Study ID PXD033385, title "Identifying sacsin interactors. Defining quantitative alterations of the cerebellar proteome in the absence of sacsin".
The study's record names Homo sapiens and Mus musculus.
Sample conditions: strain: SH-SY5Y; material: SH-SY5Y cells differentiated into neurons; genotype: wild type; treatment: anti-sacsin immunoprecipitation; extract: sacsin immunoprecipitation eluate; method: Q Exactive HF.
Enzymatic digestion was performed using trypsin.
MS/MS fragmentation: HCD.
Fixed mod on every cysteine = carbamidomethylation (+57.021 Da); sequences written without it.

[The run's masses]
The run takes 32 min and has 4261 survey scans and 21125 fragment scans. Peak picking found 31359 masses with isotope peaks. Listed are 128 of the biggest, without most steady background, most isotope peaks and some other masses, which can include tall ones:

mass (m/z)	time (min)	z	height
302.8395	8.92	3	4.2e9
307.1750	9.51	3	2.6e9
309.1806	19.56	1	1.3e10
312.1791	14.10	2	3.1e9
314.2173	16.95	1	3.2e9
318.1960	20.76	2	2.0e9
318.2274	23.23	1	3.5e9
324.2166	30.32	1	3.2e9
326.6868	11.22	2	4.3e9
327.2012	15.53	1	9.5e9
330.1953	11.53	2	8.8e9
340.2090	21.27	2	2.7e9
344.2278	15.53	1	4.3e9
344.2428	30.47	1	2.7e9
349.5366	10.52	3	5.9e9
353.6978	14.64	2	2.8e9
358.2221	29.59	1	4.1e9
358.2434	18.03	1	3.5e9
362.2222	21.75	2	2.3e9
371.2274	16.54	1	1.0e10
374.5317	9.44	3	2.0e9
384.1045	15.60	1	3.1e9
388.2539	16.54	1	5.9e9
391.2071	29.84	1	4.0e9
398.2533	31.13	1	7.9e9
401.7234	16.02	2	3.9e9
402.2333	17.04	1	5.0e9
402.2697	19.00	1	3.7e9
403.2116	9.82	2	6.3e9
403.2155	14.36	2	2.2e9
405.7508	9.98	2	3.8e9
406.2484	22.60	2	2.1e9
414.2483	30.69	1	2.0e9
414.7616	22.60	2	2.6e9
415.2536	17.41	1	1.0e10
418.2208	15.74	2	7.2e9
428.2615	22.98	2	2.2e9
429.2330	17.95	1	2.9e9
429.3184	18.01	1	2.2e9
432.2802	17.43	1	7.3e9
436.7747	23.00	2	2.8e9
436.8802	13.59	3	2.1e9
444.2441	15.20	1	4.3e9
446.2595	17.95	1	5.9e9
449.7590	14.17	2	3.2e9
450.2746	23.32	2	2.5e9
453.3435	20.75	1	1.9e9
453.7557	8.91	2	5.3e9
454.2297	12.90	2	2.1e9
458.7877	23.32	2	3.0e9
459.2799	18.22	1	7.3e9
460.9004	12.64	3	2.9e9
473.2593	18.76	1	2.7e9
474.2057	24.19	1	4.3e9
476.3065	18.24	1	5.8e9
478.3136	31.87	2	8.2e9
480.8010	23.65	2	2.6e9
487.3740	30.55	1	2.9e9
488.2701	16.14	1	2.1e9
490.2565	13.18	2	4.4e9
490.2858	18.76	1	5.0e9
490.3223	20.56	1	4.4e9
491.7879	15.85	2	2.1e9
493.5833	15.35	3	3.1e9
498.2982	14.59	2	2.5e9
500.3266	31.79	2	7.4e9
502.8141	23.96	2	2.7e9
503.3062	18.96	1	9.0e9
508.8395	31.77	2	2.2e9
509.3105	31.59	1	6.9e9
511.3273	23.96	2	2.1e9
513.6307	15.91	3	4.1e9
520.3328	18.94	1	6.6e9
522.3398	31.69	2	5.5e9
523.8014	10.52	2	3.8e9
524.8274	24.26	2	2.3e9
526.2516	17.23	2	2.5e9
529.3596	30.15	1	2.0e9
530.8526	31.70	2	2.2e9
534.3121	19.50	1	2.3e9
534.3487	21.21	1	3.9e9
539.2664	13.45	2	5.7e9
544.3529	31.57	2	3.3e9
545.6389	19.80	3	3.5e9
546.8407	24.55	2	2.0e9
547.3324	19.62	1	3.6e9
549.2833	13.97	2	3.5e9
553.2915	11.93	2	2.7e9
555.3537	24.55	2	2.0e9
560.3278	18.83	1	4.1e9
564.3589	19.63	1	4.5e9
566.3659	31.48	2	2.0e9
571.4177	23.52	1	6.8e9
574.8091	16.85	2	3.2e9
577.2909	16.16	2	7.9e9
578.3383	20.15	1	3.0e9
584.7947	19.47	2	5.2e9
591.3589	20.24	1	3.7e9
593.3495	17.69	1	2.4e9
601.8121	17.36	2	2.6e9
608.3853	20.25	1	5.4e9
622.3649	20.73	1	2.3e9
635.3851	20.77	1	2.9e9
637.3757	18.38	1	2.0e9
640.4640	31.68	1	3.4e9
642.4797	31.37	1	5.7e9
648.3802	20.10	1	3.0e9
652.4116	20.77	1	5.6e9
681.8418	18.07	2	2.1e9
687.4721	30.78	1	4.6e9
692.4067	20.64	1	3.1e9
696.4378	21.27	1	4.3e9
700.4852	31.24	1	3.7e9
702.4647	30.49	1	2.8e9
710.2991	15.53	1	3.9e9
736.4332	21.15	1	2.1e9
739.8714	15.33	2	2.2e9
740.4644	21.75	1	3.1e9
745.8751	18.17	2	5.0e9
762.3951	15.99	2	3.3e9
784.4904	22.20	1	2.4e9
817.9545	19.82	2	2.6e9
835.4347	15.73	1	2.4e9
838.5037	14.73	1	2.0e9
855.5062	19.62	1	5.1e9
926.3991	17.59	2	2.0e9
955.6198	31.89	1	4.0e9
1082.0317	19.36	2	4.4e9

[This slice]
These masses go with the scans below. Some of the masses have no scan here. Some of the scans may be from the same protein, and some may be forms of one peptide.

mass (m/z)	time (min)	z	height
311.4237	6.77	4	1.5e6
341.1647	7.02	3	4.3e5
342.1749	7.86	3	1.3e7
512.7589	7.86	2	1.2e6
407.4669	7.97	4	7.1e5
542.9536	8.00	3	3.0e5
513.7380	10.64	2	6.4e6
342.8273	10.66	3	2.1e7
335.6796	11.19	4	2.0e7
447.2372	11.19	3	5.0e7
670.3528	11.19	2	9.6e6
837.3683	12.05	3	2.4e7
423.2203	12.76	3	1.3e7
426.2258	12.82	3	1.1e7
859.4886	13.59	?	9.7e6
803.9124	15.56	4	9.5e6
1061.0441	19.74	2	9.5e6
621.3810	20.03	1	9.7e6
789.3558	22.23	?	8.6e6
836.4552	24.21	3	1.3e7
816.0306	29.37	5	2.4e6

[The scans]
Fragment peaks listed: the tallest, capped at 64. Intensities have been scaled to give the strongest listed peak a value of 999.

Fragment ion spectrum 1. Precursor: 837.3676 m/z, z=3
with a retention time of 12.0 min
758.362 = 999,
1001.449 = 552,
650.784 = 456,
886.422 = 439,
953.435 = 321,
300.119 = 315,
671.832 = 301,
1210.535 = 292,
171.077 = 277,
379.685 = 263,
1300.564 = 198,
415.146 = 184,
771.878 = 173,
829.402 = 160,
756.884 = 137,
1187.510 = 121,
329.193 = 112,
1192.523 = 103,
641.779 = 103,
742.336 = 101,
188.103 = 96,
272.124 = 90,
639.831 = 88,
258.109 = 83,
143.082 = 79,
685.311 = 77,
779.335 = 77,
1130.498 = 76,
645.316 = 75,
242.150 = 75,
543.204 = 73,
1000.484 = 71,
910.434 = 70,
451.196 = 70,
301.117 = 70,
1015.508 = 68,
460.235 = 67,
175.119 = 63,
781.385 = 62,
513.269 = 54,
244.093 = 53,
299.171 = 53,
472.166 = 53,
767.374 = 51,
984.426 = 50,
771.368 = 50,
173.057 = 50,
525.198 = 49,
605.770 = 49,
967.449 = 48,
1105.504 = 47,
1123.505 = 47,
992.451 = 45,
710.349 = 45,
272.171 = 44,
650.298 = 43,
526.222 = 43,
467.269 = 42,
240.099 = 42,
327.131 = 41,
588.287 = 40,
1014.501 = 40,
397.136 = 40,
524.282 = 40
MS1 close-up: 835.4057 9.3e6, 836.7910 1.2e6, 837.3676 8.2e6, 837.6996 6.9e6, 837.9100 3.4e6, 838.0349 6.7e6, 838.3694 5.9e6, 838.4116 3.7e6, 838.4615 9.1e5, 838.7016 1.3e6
Putative peptide: no reliable match

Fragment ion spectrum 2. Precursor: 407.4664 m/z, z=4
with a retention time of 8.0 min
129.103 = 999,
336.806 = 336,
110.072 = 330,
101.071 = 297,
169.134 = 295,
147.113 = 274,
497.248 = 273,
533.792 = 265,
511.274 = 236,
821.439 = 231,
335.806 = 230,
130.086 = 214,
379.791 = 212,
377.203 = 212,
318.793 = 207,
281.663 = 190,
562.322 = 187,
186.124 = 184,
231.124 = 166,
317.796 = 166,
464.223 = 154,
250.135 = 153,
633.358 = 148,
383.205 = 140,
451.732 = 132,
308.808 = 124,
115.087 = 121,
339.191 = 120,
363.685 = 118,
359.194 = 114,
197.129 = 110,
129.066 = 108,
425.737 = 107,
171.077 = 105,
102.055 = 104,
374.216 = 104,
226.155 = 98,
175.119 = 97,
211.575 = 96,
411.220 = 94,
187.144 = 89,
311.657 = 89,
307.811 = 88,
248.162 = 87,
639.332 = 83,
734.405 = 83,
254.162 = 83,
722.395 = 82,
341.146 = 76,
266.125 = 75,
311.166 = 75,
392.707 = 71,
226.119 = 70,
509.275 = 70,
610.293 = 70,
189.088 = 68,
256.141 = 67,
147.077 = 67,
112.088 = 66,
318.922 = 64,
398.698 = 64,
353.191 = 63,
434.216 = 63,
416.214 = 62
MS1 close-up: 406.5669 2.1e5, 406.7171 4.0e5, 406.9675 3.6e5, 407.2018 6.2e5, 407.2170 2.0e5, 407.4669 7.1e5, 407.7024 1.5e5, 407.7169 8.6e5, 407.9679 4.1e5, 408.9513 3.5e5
Putative peptide: TDKHQPVSTAGKTEK (0.99)
Source protein: Ankyrin-2 (ANK2, Q01484)
Labelled peaks: 101.071 immonium Q | 102.055 immonium E | 110.072 immonium H | 129.103 y1-H2O | 130.086 y1-NH3 | 147.113 y1 | 189.088 a2 | 281.663 y5++ | 359.194 y3-H2O | 377.203 y3 | 411.220 y8++ | 416.214 int(GKTE) | 464.223 b4-H2O | 509.275 y10++ | 562.322 y5 | 610.293 b5 | 633.358 y6 | 734.405 y7 | 821.439 y8

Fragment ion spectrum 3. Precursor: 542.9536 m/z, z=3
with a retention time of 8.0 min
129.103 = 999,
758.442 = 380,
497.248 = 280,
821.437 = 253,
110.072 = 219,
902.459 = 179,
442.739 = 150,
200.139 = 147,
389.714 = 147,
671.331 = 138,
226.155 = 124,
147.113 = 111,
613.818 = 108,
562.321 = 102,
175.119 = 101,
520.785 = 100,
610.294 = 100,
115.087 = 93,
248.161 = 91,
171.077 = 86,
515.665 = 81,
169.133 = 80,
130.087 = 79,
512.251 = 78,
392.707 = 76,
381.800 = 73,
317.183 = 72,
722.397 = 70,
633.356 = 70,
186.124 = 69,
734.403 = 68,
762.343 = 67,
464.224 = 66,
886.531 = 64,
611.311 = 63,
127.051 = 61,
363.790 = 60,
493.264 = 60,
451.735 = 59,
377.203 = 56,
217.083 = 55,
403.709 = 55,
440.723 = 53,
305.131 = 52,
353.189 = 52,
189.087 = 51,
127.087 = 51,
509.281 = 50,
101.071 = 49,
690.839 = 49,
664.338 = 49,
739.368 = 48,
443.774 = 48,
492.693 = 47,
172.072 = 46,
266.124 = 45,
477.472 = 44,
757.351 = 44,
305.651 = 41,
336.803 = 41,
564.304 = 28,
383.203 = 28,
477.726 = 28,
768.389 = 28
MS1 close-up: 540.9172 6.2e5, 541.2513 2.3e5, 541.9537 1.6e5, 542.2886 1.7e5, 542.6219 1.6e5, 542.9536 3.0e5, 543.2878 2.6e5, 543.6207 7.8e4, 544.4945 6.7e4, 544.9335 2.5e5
The same neutral mass as scan 2, in a different charge state and at about the same time. The peaks in common include scan 2's b5, y1, y3, y5, y6, y7, y8 and y10++.
Putative peptide: TDKHQPVSTAGKTEK (0.99)
Source protein: Ankyrin-2 (ANK2, Q01484)
Labelled peaks: 101.071 immonium Q | 110.072 immonium H | 129.103 y1-H2O | 130.087 y1-NH3 | 147.113 y1 | 189.087 a2 | 217.083 b2 | 305.651 b5++ | 317.183 y6++ | 377.203 y3 | 403.709 b7++ | 464.224 b4-H2O | 509.281 y10++ | 562.321 y5 | 564.304 y11-H2O++ | 610.294 b5 | 633.356 y6 | 734.403 y7 | 821.437 y8

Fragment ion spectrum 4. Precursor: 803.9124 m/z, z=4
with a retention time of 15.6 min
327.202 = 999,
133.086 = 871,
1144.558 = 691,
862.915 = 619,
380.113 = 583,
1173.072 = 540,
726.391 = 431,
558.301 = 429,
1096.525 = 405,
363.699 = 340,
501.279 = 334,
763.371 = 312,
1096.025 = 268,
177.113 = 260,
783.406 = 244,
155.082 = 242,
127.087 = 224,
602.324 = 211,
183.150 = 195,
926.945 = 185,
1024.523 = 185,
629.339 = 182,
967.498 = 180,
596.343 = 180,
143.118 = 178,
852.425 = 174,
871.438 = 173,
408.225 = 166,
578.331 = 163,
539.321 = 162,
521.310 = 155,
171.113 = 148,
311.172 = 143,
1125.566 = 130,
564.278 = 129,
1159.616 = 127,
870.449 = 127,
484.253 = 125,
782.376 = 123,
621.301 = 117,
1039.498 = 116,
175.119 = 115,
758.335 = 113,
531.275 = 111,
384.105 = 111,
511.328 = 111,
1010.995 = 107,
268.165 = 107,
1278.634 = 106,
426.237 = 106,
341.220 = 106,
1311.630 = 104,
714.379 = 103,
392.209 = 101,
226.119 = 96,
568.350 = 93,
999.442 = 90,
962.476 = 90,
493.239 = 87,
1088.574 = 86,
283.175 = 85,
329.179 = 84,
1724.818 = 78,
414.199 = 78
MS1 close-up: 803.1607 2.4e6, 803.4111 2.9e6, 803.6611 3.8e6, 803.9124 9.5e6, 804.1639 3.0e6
Putative peptide: not identified

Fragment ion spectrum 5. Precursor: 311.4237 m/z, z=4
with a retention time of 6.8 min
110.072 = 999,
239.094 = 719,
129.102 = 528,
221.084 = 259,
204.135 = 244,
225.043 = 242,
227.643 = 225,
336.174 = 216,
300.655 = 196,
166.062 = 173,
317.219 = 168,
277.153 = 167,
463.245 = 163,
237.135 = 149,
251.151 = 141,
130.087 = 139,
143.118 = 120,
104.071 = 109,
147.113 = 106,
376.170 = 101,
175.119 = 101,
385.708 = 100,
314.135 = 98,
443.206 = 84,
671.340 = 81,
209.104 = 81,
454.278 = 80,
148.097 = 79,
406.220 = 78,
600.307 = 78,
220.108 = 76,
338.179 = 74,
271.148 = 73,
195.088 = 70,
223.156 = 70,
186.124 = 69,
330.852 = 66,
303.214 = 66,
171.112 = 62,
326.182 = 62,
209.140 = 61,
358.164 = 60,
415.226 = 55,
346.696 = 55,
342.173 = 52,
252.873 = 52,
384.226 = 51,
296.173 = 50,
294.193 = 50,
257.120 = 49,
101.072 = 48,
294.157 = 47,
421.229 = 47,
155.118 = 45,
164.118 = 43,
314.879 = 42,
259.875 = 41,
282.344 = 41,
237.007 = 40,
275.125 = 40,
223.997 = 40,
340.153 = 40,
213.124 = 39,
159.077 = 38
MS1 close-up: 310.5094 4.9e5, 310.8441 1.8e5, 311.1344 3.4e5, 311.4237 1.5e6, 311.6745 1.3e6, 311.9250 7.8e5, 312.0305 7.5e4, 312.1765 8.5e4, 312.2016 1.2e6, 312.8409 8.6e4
Putative peptide: KTATAVAHCKR (0.99)
Source protein: Small ribosomal subunit protein uS9 (RPS16, P62249)
Labelled peaks: 110.072 immonium H | 175.119 y1 | 213.124 b2-NH3 | 300.655 y4++ | 303.214 y2 | 336.174 y5++ | 384.226 b4-H2O | 385.708 y6++ | 421.229 y7++ | 463.245 y3 | 600.307 y4 | 671.340 y5

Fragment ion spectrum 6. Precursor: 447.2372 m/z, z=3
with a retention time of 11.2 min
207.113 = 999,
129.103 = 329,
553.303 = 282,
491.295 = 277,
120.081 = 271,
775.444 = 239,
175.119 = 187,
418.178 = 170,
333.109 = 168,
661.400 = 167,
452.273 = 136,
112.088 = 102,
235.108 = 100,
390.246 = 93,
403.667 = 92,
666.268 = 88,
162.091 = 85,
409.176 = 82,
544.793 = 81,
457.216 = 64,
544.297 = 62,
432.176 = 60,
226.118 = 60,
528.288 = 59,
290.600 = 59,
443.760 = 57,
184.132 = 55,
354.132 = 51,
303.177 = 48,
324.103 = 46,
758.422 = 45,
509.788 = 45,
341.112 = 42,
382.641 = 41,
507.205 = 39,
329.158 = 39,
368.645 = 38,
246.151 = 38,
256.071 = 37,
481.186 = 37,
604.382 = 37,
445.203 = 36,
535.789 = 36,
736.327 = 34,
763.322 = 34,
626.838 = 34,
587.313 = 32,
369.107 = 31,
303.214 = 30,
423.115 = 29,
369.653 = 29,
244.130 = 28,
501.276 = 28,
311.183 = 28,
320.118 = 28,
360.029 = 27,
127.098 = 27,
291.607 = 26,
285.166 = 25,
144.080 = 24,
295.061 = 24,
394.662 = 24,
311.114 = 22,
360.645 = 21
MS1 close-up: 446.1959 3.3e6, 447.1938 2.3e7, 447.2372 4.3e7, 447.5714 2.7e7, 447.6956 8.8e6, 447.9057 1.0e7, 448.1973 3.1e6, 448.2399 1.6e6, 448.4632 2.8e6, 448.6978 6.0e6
Putative peptide: SFSDKNGLTSKR (0.99)
Source protein: Galanin peptides (GAL, P22466)
Labelled peaks: 112.088 immonium R-NH3 | 120.081 immonium F | 175.119 y1 | 207.113 a2 | 235.108 b2 | 244.130 int(DK) | 246.151 y4++ | 303.214 y2 | 390.246 y3 | 443.760 y8-NH3++ | 445.203 int(SDKN) | 452.273 y8++ | 491.295 y4 | 501.276 y9-NH3++ | 509.788 y9++ | 544.297 y10-H2O++ | 544.793 y10-NH3++ | 553.303 y10++ | 604.382 y5 | 626.838 y11++ | 661.400 y6 | 736.327 b7 | 758.422 y7-NH3 | 775.444 y7

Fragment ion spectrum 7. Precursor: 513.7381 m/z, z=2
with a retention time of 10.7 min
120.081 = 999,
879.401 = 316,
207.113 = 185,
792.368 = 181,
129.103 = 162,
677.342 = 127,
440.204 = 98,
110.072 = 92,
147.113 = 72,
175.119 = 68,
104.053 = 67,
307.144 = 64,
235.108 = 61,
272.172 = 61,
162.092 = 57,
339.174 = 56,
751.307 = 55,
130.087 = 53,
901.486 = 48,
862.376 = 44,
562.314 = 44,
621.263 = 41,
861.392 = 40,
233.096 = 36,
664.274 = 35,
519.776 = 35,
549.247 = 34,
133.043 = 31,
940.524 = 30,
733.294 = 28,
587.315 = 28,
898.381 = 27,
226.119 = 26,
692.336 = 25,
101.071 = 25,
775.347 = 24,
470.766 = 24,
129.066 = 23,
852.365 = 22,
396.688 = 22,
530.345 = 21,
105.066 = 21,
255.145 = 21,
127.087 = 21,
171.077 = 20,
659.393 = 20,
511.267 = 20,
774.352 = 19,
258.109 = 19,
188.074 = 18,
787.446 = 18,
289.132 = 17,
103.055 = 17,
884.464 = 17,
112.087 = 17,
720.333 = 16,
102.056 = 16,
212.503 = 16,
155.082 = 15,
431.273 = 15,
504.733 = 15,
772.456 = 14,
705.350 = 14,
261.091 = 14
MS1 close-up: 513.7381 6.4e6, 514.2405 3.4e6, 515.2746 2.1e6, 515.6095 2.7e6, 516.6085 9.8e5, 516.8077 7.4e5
Putative peptide: FSDDRVCK (0.99)
Source protein: Putative RNA-binding protein Luc7-like 2 (LUC7L2, Q9Y383)
Labelled peaks: 112.087 immonium R-NH3 | 120.081 immonium F | 129.103 y1-H2O | 130.087 y1-NH3 | 133.043 immonium C(cam) | 147.113 y1 | 207.113 a2 | 235.108 b2 | 289.132 y2-H2O | 307.144 y2 | 339.174 y5++ | 396.688 y6++ | 440.204 y7++ | 504.733 parent-H2O++ | 562.314 y4 | 621.263 b5 | 677.342 y5 | 692.336 a6 | 720.333 b6 | 774.352 y6-H2O | 775.347 y6-NH3 | 792.368 y6 | 861.392 y7-H2O | 862.376 y7-NH3 | 879.401 y7

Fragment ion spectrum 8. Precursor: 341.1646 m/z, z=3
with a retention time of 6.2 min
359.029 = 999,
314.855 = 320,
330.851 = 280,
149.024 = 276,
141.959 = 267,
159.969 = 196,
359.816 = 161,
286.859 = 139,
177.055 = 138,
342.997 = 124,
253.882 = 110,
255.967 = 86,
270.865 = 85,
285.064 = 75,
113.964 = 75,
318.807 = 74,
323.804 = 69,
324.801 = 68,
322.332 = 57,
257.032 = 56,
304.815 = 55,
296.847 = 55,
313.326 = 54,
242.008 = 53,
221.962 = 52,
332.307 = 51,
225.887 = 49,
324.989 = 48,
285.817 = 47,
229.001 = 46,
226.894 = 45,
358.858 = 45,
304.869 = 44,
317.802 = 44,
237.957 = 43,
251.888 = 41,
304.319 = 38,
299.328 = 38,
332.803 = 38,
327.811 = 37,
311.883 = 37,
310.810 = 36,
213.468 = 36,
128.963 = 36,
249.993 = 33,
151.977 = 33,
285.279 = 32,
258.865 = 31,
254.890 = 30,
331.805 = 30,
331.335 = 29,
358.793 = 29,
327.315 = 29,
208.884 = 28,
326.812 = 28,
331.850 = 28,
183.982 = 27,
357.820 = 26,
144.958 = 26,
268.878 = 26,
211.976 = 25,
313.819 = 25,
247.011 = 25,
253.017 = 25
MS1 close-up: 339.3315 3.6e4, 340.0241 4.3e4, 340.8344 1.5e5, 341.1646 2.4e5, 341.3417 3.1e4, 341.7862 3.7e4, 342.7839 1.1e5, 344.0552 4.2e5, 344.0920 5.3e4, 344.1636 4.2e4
Putative peptide: unknown

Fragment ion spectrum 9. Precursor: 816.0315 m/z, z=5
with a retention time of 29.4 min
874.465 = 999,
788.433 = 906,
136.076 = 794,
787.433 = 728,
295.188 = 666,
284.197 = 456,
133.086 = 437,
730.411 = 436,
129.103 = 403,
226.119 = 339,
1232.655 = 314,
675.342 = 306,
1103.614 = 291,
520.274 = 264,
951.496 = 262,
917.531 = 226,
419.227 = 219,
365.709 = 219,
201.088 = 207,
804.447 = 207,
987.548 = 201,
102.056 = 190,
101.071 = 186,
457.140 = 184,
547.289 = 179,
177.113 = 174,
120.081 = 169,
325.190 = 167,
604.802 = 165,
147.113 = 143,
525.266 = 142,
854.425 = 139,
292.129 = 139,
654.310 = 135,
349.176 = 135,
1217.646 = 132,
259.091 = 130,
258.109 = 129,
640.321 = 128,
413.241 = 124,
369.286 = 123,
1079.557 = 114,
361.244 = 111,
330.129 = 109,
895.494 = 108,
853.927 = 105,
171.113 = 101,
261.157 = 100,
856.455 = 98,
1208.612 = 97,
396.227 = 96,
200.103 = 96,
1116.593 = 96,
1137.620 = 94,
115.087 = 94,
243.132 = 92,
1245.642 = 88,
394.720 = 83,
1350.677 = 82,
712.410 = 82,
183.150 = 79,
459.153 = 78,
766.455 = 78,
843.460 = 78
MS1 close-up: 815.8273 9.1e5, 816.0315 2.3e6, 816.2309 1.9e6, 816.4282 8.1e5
Putative peptide: KAEAFQLYQEAAQLDMLLEKLPQVAEEISGPLTSANK at M+2 (0.98)
Source protein: Flotillin-1 (FLOT1, O75955)
Labelled peaks: 101.071 immonium Q | 102.056 immonium E | 120.081 immonium F | 129.103 y1-H2O | 136.076 immonium Y | 147.113 y1 | 171.113 int(VA) | 200.103 int(AQ) | 201.088 int(AE) | 226.119 int(PQ) | 243.132 int(LE) | 258.109 int(QE) | 259.091 int(EE) | 261.157 y2 | 292.129 int(YQ) | 325.190 int(PQV) | 330.129 int(AEE) | 365.709 y7++ | 394.720 b7++ | 396.227 int(PQVA) | 419.227 y4 | 520.274 y5 | 525.266 int(PQVAE) | 547.289 b5 | 604.802 b10++ | 640.321 b11++ | 654.310 int(PQVAEE) | 675.342 b6 | 730.411 y7 | 787.433 y8 | 788.433 b7 | 853.927 b15++ | 854.425 b15++ 13C | 856.455 y9-H2O | 874.465 y9 | 951.496 b8 | 987.548 y10 | 1079.557 b9 | 1116.593 y11 | 1217.646 b21++ | 1245.642 y12 | 1350.677 b12

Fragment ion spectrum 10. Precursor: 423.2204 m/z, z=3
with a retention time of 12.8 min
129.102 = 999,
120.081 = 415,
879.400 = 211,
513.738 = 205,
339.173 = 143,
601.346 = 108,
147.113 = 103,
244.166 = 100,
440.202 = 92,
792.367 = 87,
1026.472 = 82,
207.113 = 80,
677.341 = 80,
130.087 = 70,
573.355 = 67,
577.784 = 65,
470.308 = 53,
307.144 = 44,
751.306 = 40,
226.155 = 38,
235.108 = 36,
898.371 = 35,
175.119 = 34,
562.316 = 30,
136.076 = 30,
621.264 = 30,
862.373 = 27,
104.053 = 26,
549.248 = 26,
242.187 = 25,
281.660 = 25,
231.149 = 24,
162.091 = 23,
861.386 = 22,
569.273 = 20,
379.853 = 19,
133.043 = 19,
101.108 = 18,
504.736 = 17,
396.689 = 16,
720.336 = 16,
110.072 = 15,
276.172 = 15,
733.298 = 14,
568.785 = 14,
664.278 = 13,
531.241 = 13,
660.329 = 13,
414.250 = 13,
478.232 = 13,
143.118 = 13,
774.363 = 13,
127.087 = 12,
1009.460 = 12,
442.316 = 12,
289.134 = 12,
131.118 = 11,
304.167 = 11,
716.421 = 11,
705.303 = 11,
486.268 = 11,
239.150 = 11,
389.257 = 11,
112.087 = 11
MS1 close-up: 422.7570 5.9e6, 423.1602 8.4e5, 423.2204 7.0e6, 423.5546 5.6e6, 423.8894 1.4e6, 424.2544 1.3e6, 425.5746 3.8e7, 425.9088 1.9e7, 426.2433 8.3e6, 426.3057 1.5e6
Against scan 7, the neutral mass is about 241.18 Da heavier. Shared peaks include that scan's y2, y4, y5, y5++, y6, y6++, y7 and y7++.
Putative peptide: IKFSDDRVCK (0.99)
Source protein: Putative RNA-binding protein Luc7-like 2 (LUC7L2, Q9Y383)
Labelled peaks: 101.108 immonium K | 112.087 immonium R-NH3 | 120.081 immonium F | 129.102 y1-H2O | 130.087 y1-NH3 | 133.043 immonium C(cam) | 147.113 y1 | 207.113 int(FS-CO) | 235.108 int(FS) | 242.187 b2 | 276.172 int(KF) | 281.660 y4++ | 289.134 y2-H2O | 307.144 y2 | 339.173 y5++ | 389.257 b3 | 396.689 y6++ | 440.202 y7++ | 478.232 int(KFSD) | 504.736 y8-H2O++ | 513.738 y8++ | 562.316 y4 | 568.785 y9-H2O++ | 569.273 y9-NH3++ | 577.784 y9++ | 677.341 y5 | 774.363 y6-H2O | 792.367 y6 | 861.386 y7-H2O | 862.373 y7-NH3 | 879.400 y7 | 1026.472 y8

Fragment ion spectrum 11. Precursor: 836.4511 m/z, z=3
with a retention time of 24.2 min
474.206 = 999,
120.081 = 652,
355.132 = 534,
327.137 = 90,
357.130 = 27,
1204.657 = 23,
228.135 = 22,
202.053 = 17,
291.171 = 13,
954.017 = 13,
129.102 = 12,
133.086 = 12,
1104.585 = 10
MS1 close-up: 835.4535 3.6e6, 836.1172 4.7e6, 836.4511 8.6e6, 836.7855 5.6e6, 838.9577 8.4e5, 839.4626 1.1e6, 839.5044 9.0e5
Putative peptide: INAGMLAQFIDKPVCFVGRLEK at M+1 (0.60)
Source protein: Replication protein A 14 kDa subunit (RPA3, P35244), if the peptide is right
Labelled peaks: 120.081 immonium F | 129.102 y1-H2O | 228.135 b2 | 954.017 y16++ | 1104.585 y19++ | 1204.657 y10

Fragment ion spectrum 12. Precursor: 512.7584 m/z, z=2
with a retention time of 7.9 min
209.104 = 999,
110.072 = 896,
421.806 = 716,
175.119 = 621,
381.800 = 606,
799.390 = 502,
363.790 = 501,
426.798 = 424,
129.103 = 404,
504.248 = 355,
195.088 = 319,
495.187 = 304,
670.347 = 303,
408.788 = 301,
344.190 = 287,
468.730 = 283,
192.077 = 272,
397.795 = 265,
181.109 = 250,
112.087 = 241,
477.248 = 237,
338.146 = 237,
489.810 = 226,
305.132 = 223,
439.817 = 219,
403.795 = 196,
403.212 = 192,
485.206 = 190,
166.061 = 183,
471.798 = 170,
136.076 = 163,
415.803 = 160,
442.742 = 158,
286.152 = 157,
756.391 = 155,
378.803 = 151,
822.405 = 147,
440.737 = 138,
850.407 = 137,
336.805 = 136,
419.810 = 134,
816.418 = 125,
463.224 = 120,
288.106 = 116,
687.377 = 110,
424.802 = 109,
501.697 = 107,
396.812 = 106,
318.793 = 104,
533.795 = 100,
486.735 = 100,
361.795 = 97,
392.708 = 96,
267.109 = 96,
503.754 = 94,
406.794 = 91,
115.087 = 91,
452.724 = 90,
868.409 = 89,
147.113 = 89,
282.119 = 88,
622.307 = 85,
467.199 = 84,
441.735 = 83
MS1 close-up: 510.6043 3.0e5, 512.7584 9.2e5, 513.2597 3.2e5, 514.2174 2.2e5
Putative peptide: AHEGARPMR (0.95)
Source protein: Coronin-1C (CORO1C, Q9ULV4) (or a close relative)
Labelled peaks: 110.072 immonium H | 112.087 immonium R-NH3 | 175.119 y1 | 181.109 a2 | 209.104 b2 | 338.146 b3 | 344.190 y6++ | 403.212 y3 | 468.730 y8-NH3++ | 477.248 y8++ | 503.754 parent-H2O++ | 504.248 parent-NH3++ | 622.307 b6 | 670.347 y6-NH3 | 687.377 y6 | 799.390 y7-NH3 | 816.418 y7 | 822.405 a8 | 850.407 b8

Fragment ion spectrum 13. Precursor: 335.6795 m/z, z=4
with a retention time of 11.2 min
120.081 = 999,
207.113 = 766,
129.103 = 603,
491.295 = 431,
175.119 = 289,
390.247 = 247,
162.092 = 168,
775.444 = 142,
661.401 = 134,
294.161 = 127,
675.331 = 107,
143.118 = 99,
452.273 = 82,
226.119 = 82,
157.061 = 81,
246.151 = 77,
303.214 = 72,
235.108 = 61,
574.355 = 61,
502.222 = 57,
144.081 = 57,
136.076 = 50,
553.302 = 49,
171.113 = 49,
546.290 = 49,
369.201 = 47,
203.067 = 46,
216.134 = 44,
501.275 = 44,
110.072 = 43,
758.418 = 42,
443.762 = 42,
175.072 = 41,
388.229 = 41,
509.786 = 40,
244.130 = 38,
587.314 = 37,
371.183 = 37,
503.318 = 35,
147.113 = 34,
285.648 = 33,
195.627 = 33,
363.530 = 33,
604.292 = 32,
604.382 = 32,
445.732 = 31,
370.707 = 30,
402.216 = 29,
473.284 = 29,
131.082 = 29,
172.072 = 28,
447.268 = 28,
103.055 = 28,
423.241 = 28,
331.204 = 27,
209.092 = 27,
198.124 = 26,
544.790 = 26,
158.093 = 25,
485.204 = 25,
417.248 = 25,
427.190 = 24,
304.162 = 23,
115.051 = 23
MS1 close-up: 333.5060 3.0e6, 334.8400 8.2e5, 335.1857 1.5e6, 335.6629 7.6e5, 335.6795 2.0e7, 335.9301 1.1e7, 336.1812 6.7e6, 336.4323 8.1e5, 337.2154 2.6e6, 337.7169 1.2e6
The same neutral mass as scan 6, in a different charge state and at about the same time. Shared peaks include that scan's y4, y4++, y5, y6, y7, y8++, y9++ and y10++.
Putative peptide: SFSDKNGLTSKR (0.99)
Source protein: Galanin peptides (GAL, P22466)
Labelled peaks: 120.081 immonium F | 143.118 int(GL-CO) | 158.093 y1-NH3 | 171.113 int(GL) | 172.072 int(NG) | 175.072 int(SD-CO) | 175.119 y1 | 195.627 y3++ | 198.124 int(SK-H2O) | 203.067 int(SD) | 207.113 a2 | 216.134 int(SK) | 235.108 b2 | 244.130 int(DK) | 246.151 y4++ | 303.214 y2 | 331.204 y6++ | 369.201 y10+++ | 388.229 y7++ | 390.247 y3 | 443.762 y8-NH3++ | 452.273 y8++ | 473.284 y4-H2O | 491.295 y4 | 501.275 y9-NH3++ | 509.786 y9++ | 544.790 y10-NH3++ | 553.302 y10++ | 604.382 y5 | 661.401 y6 | 758.418 y7-NH3 | 775.444 y7

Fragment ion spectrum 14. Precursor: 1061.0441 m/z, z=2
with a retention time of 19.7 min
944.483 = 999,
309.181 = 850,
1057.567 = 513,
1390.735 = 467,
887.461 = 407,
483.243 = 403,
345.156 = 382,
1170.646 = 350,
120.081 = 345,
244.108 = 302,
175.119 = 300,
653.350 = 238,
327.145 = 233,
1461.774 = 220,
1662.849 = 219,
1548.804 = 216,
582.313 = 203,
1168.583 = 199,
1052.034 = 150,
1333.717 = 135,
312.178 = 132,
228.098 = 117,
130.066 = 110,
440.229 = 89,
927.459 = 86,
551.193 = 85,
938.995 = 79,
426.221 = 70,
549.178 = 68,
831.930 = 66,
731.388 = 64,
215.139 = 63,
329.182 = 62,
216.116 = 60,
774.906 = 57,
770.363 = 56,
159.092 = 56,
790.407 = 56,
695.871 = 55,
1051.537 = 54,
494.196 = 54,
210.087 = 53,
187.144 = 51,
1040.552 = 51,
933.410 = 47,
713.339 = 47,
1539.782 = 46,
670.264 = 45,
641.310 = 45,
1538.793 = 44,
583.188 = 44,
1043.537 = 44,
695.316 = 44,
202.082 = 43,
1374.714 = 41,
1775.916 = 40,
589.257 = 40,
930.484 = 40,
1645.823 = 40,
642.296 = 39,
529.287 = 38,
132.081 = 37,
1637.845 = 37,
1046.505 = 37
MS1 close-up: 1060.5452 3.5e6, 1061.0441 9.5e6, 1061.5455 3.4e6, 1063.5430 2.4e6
Putative peptide: GWTLNSAGYLLGPHAVGNHR at M+1 (0.99)
Source protein: Galanin peptides (GAL, P22466)
Labelled peaks: 159.092 immonium W | 175.119 y1 | 187.144 int(TL-CO) | 202.082 int(NS) | 215.139 int(TL) | 216.116 a2 | 244.108 b2 | 312.178 y2 | 327.145 b3-H2O | 329.182 int(TLN) | 345.156 b3 | 426.221 y3 | 440.229 b4-H2O | 483.243 y4 | 529.287 y10++ | 582.313 y5 | 641.310 b6-H2O | 653.350 y6 | 695.871 y13++ | 731.388 y14++ | 774.906 y15++ | 790.407 y7 | 831.930 y16++ | 887.461 y8 | 927.459 y9-NH3 | 930.484 y18-NH3++ | 933.410 b9-NH3 | 938.995 y18++ | 944.483 y9 | 1046.505 b10-NH3 | 1051.537 parent-H2O++ | 1052.034 parent-NH3++ | 1057.567 y10 | 1170.646 y11 | 1333.717 y12 | 1390.735 y13 | 1461.774 y14 | 1548.804 y15 | 1637.845 b16 | 1645.823 y16-NH3 | 1662.849 y16

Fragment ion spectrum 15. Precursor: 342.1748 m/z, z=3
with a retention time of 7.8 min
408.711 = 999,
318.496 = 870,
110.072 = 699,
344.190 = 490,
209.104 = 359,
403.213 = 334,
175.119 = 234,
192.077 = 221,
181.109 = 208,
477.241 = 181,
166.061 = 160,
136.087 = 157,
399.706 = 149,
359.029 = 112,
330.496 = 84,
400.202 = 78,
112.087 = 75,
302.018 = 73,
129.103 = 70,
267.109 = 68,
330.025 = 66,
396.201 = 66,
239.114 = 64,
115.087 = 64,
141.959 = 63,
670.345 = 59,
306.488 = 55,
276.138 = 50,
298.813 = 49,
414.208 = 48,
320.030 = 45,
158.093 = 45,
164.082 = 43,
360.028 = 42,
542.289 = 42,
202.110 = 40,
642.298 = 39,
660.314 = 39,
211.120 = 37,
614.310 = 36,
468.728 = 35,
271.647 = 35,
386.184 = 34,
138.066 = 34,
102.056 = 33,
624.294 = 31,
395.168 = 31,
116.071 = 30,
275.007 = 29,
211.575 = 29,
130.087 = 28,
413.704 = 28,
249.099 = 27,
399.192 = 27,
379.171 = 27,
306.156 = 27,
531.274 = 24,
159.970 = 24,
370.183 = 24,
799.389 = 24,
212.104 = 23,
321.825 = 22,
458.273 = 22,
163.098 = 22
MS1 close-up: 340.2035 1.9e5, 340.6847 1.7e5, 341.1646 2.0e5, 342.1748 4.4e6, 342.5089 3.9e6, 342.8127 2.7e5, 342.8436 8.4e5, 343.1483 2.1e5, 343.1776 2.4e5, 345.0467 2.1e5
Same neutral mass as scan 12, in a different charge state and at about the same time. The peaks in common include that scan's b2, y1, y3, y6++ and y8++.
Putative peptide: AHEGARPMR (0.99)
Source protein: Coronin-1C (CORO1C, Q9ULV4) (or a close relative)
Labelled peaks: 102.056 immonium E | 110.072 immonium H | 112.087 immonium R-NH3 | 158.093 y1-NH3 | 175.119 y1 | 181.109 a2 | 202.110 y3++ | 209.104 b2 | 239.114 int(HE-CO) | 249.099 int(HE-H2O) | 267.109 int(HE) | 271.647 y4-NH3++ | 306.156 y2 | 318.496 y8+++ | 344.190 y6++ | 386.184 y3-NH3 | 395.168 b4 | 399.706 y7-H2O++ | 400.202 y7-NH3++ | 403.213 y3 | 408.711 y7++ | 414.208 int(EGAR) | 468.728 y8-NH3++ | 477.241 y8++ | 542.289 y4-NH3 | 670.345 y6-NH3 | 799.389 y7-NH3

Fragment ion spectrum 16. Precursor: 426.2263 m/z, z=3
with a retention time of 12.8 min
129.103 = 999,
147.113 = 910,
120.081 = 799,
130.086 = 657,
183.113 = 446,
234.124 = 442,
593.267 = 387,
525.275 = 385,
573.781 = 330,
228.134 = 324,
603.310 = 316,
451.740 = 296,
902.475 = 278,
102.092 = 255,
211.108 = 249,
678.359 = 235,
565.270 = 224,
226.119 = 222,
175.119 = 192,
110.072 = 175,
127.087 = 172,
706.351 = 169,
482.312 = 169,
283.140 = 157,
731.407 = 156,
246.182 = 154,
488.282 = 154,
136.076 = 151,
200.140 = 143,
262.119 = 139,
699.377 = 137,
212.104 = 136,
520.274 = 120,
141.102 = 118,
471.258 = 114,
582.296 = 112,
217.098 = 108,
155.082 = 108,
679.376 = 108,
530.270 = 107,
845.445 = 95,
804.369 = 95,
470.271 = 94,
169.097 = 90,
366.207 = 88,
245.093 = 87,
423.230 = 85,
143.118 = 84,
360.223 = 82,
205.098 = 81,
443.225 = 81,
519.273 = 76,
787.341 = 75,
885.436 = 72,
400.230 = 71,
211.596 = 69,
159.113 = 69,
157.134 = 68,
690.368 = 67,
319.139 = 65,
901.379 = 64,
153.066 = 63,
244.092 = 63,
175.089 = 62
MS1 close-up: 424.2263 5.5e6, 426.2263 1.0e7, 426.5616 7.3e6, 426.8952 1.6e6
Putative peptide: LNFGNKDQNVK (0.99)
Source protein: Arginine/serine-rich coiled-coil protein 2 (RSRC2, Q7L4I2)
Labelled peaks: 120.081 immonium F | 129.103 y1-H2O | 130.086 y1-NH3 | 147.113 y1 | 200.140 a2 | 205.098 int(FG) | 211.108 b2-NH3 | 228.134 b2 | 234.124 int(NF-CO) | 244.092 int(DQ) | 246.182 y2 | 262.119 int(NF) | 319.139 int(NFG) | 360.223 y3 | 366.207 y6++ | 423.230 y7++ | 443.225 y8-NH3++ | 451.740 y8++ | 470.271 y4-H2O | 471.258 y4-NH3 | 488.282 y4 | 525.275 y9++ | 573.781 y10-NH3++ | 582.296 y10++ | 603.310 y5 | 731.407 y6 | 845.445 y7 | 885.436 y8-NH3 | 902.475 y8

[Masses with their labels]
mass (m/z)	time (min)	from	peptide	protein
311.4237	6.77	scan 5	KTATAVAHCKR	RPS16
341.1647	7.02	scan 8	unknown	-
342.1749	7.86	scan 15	AHEGARPMR	CORO1C (or a close relative)
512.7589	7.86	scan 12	AHEGARPMR	CORO1C (or a close relative)
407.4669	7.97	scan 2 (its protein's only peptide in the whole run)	TDKHQPVSTAGKTEK	ANK2 (rests on one peptide)
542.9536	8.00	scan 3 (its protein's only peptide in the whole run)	TDKHQPVSTAGKTEK	ANK2 (rests on one peptide)
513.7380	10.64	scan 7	FSDDRVCK	LUC7L2
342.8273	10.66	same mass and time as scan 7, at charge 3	FSDDRVCK	LUC7L2
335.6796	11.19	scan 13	SFSDKNGLTSKR	GAL
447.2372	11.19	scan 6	SFSDKNGLTSKR	GAL
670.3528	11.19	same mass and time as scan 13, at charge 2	SFSDKNGLTSKR	GAL
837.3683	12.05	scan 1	unknown	-
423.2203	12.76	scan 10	IKFSDDRVCK	LUC7L2
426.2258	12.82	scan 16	LNFGNKDQNVK	RSRC2
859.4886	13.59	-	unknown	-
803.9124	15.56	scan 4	unknown	-
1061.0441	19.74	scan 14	GWTLNSAGYLLGPHAVGNHR at M+1	GAL
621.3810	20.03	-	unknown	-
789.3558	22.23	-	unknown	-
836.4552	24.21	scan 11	INAGMLAQFIDKPVCFVGRLEK at M+1 (uncertain)	RPA3, if the peptide is right
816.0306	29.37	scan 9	KAEAFQLYQEAAQLDMLLEKLPQVAEEISGPLTSANK at M+2	FLOT1

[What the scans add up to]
- Scans 6, 13 and 14: 2 peptides of Galanin peptides (GAL, P22466). These scans cover residues 33-64 of its 123 residues.
- Scans 7 and 10: 2 peptides of Putative RNA-binding protein Luc7-like 2 (LUC7L2, Q9Y383). These scans cover residues 28-37 of its 392 residues.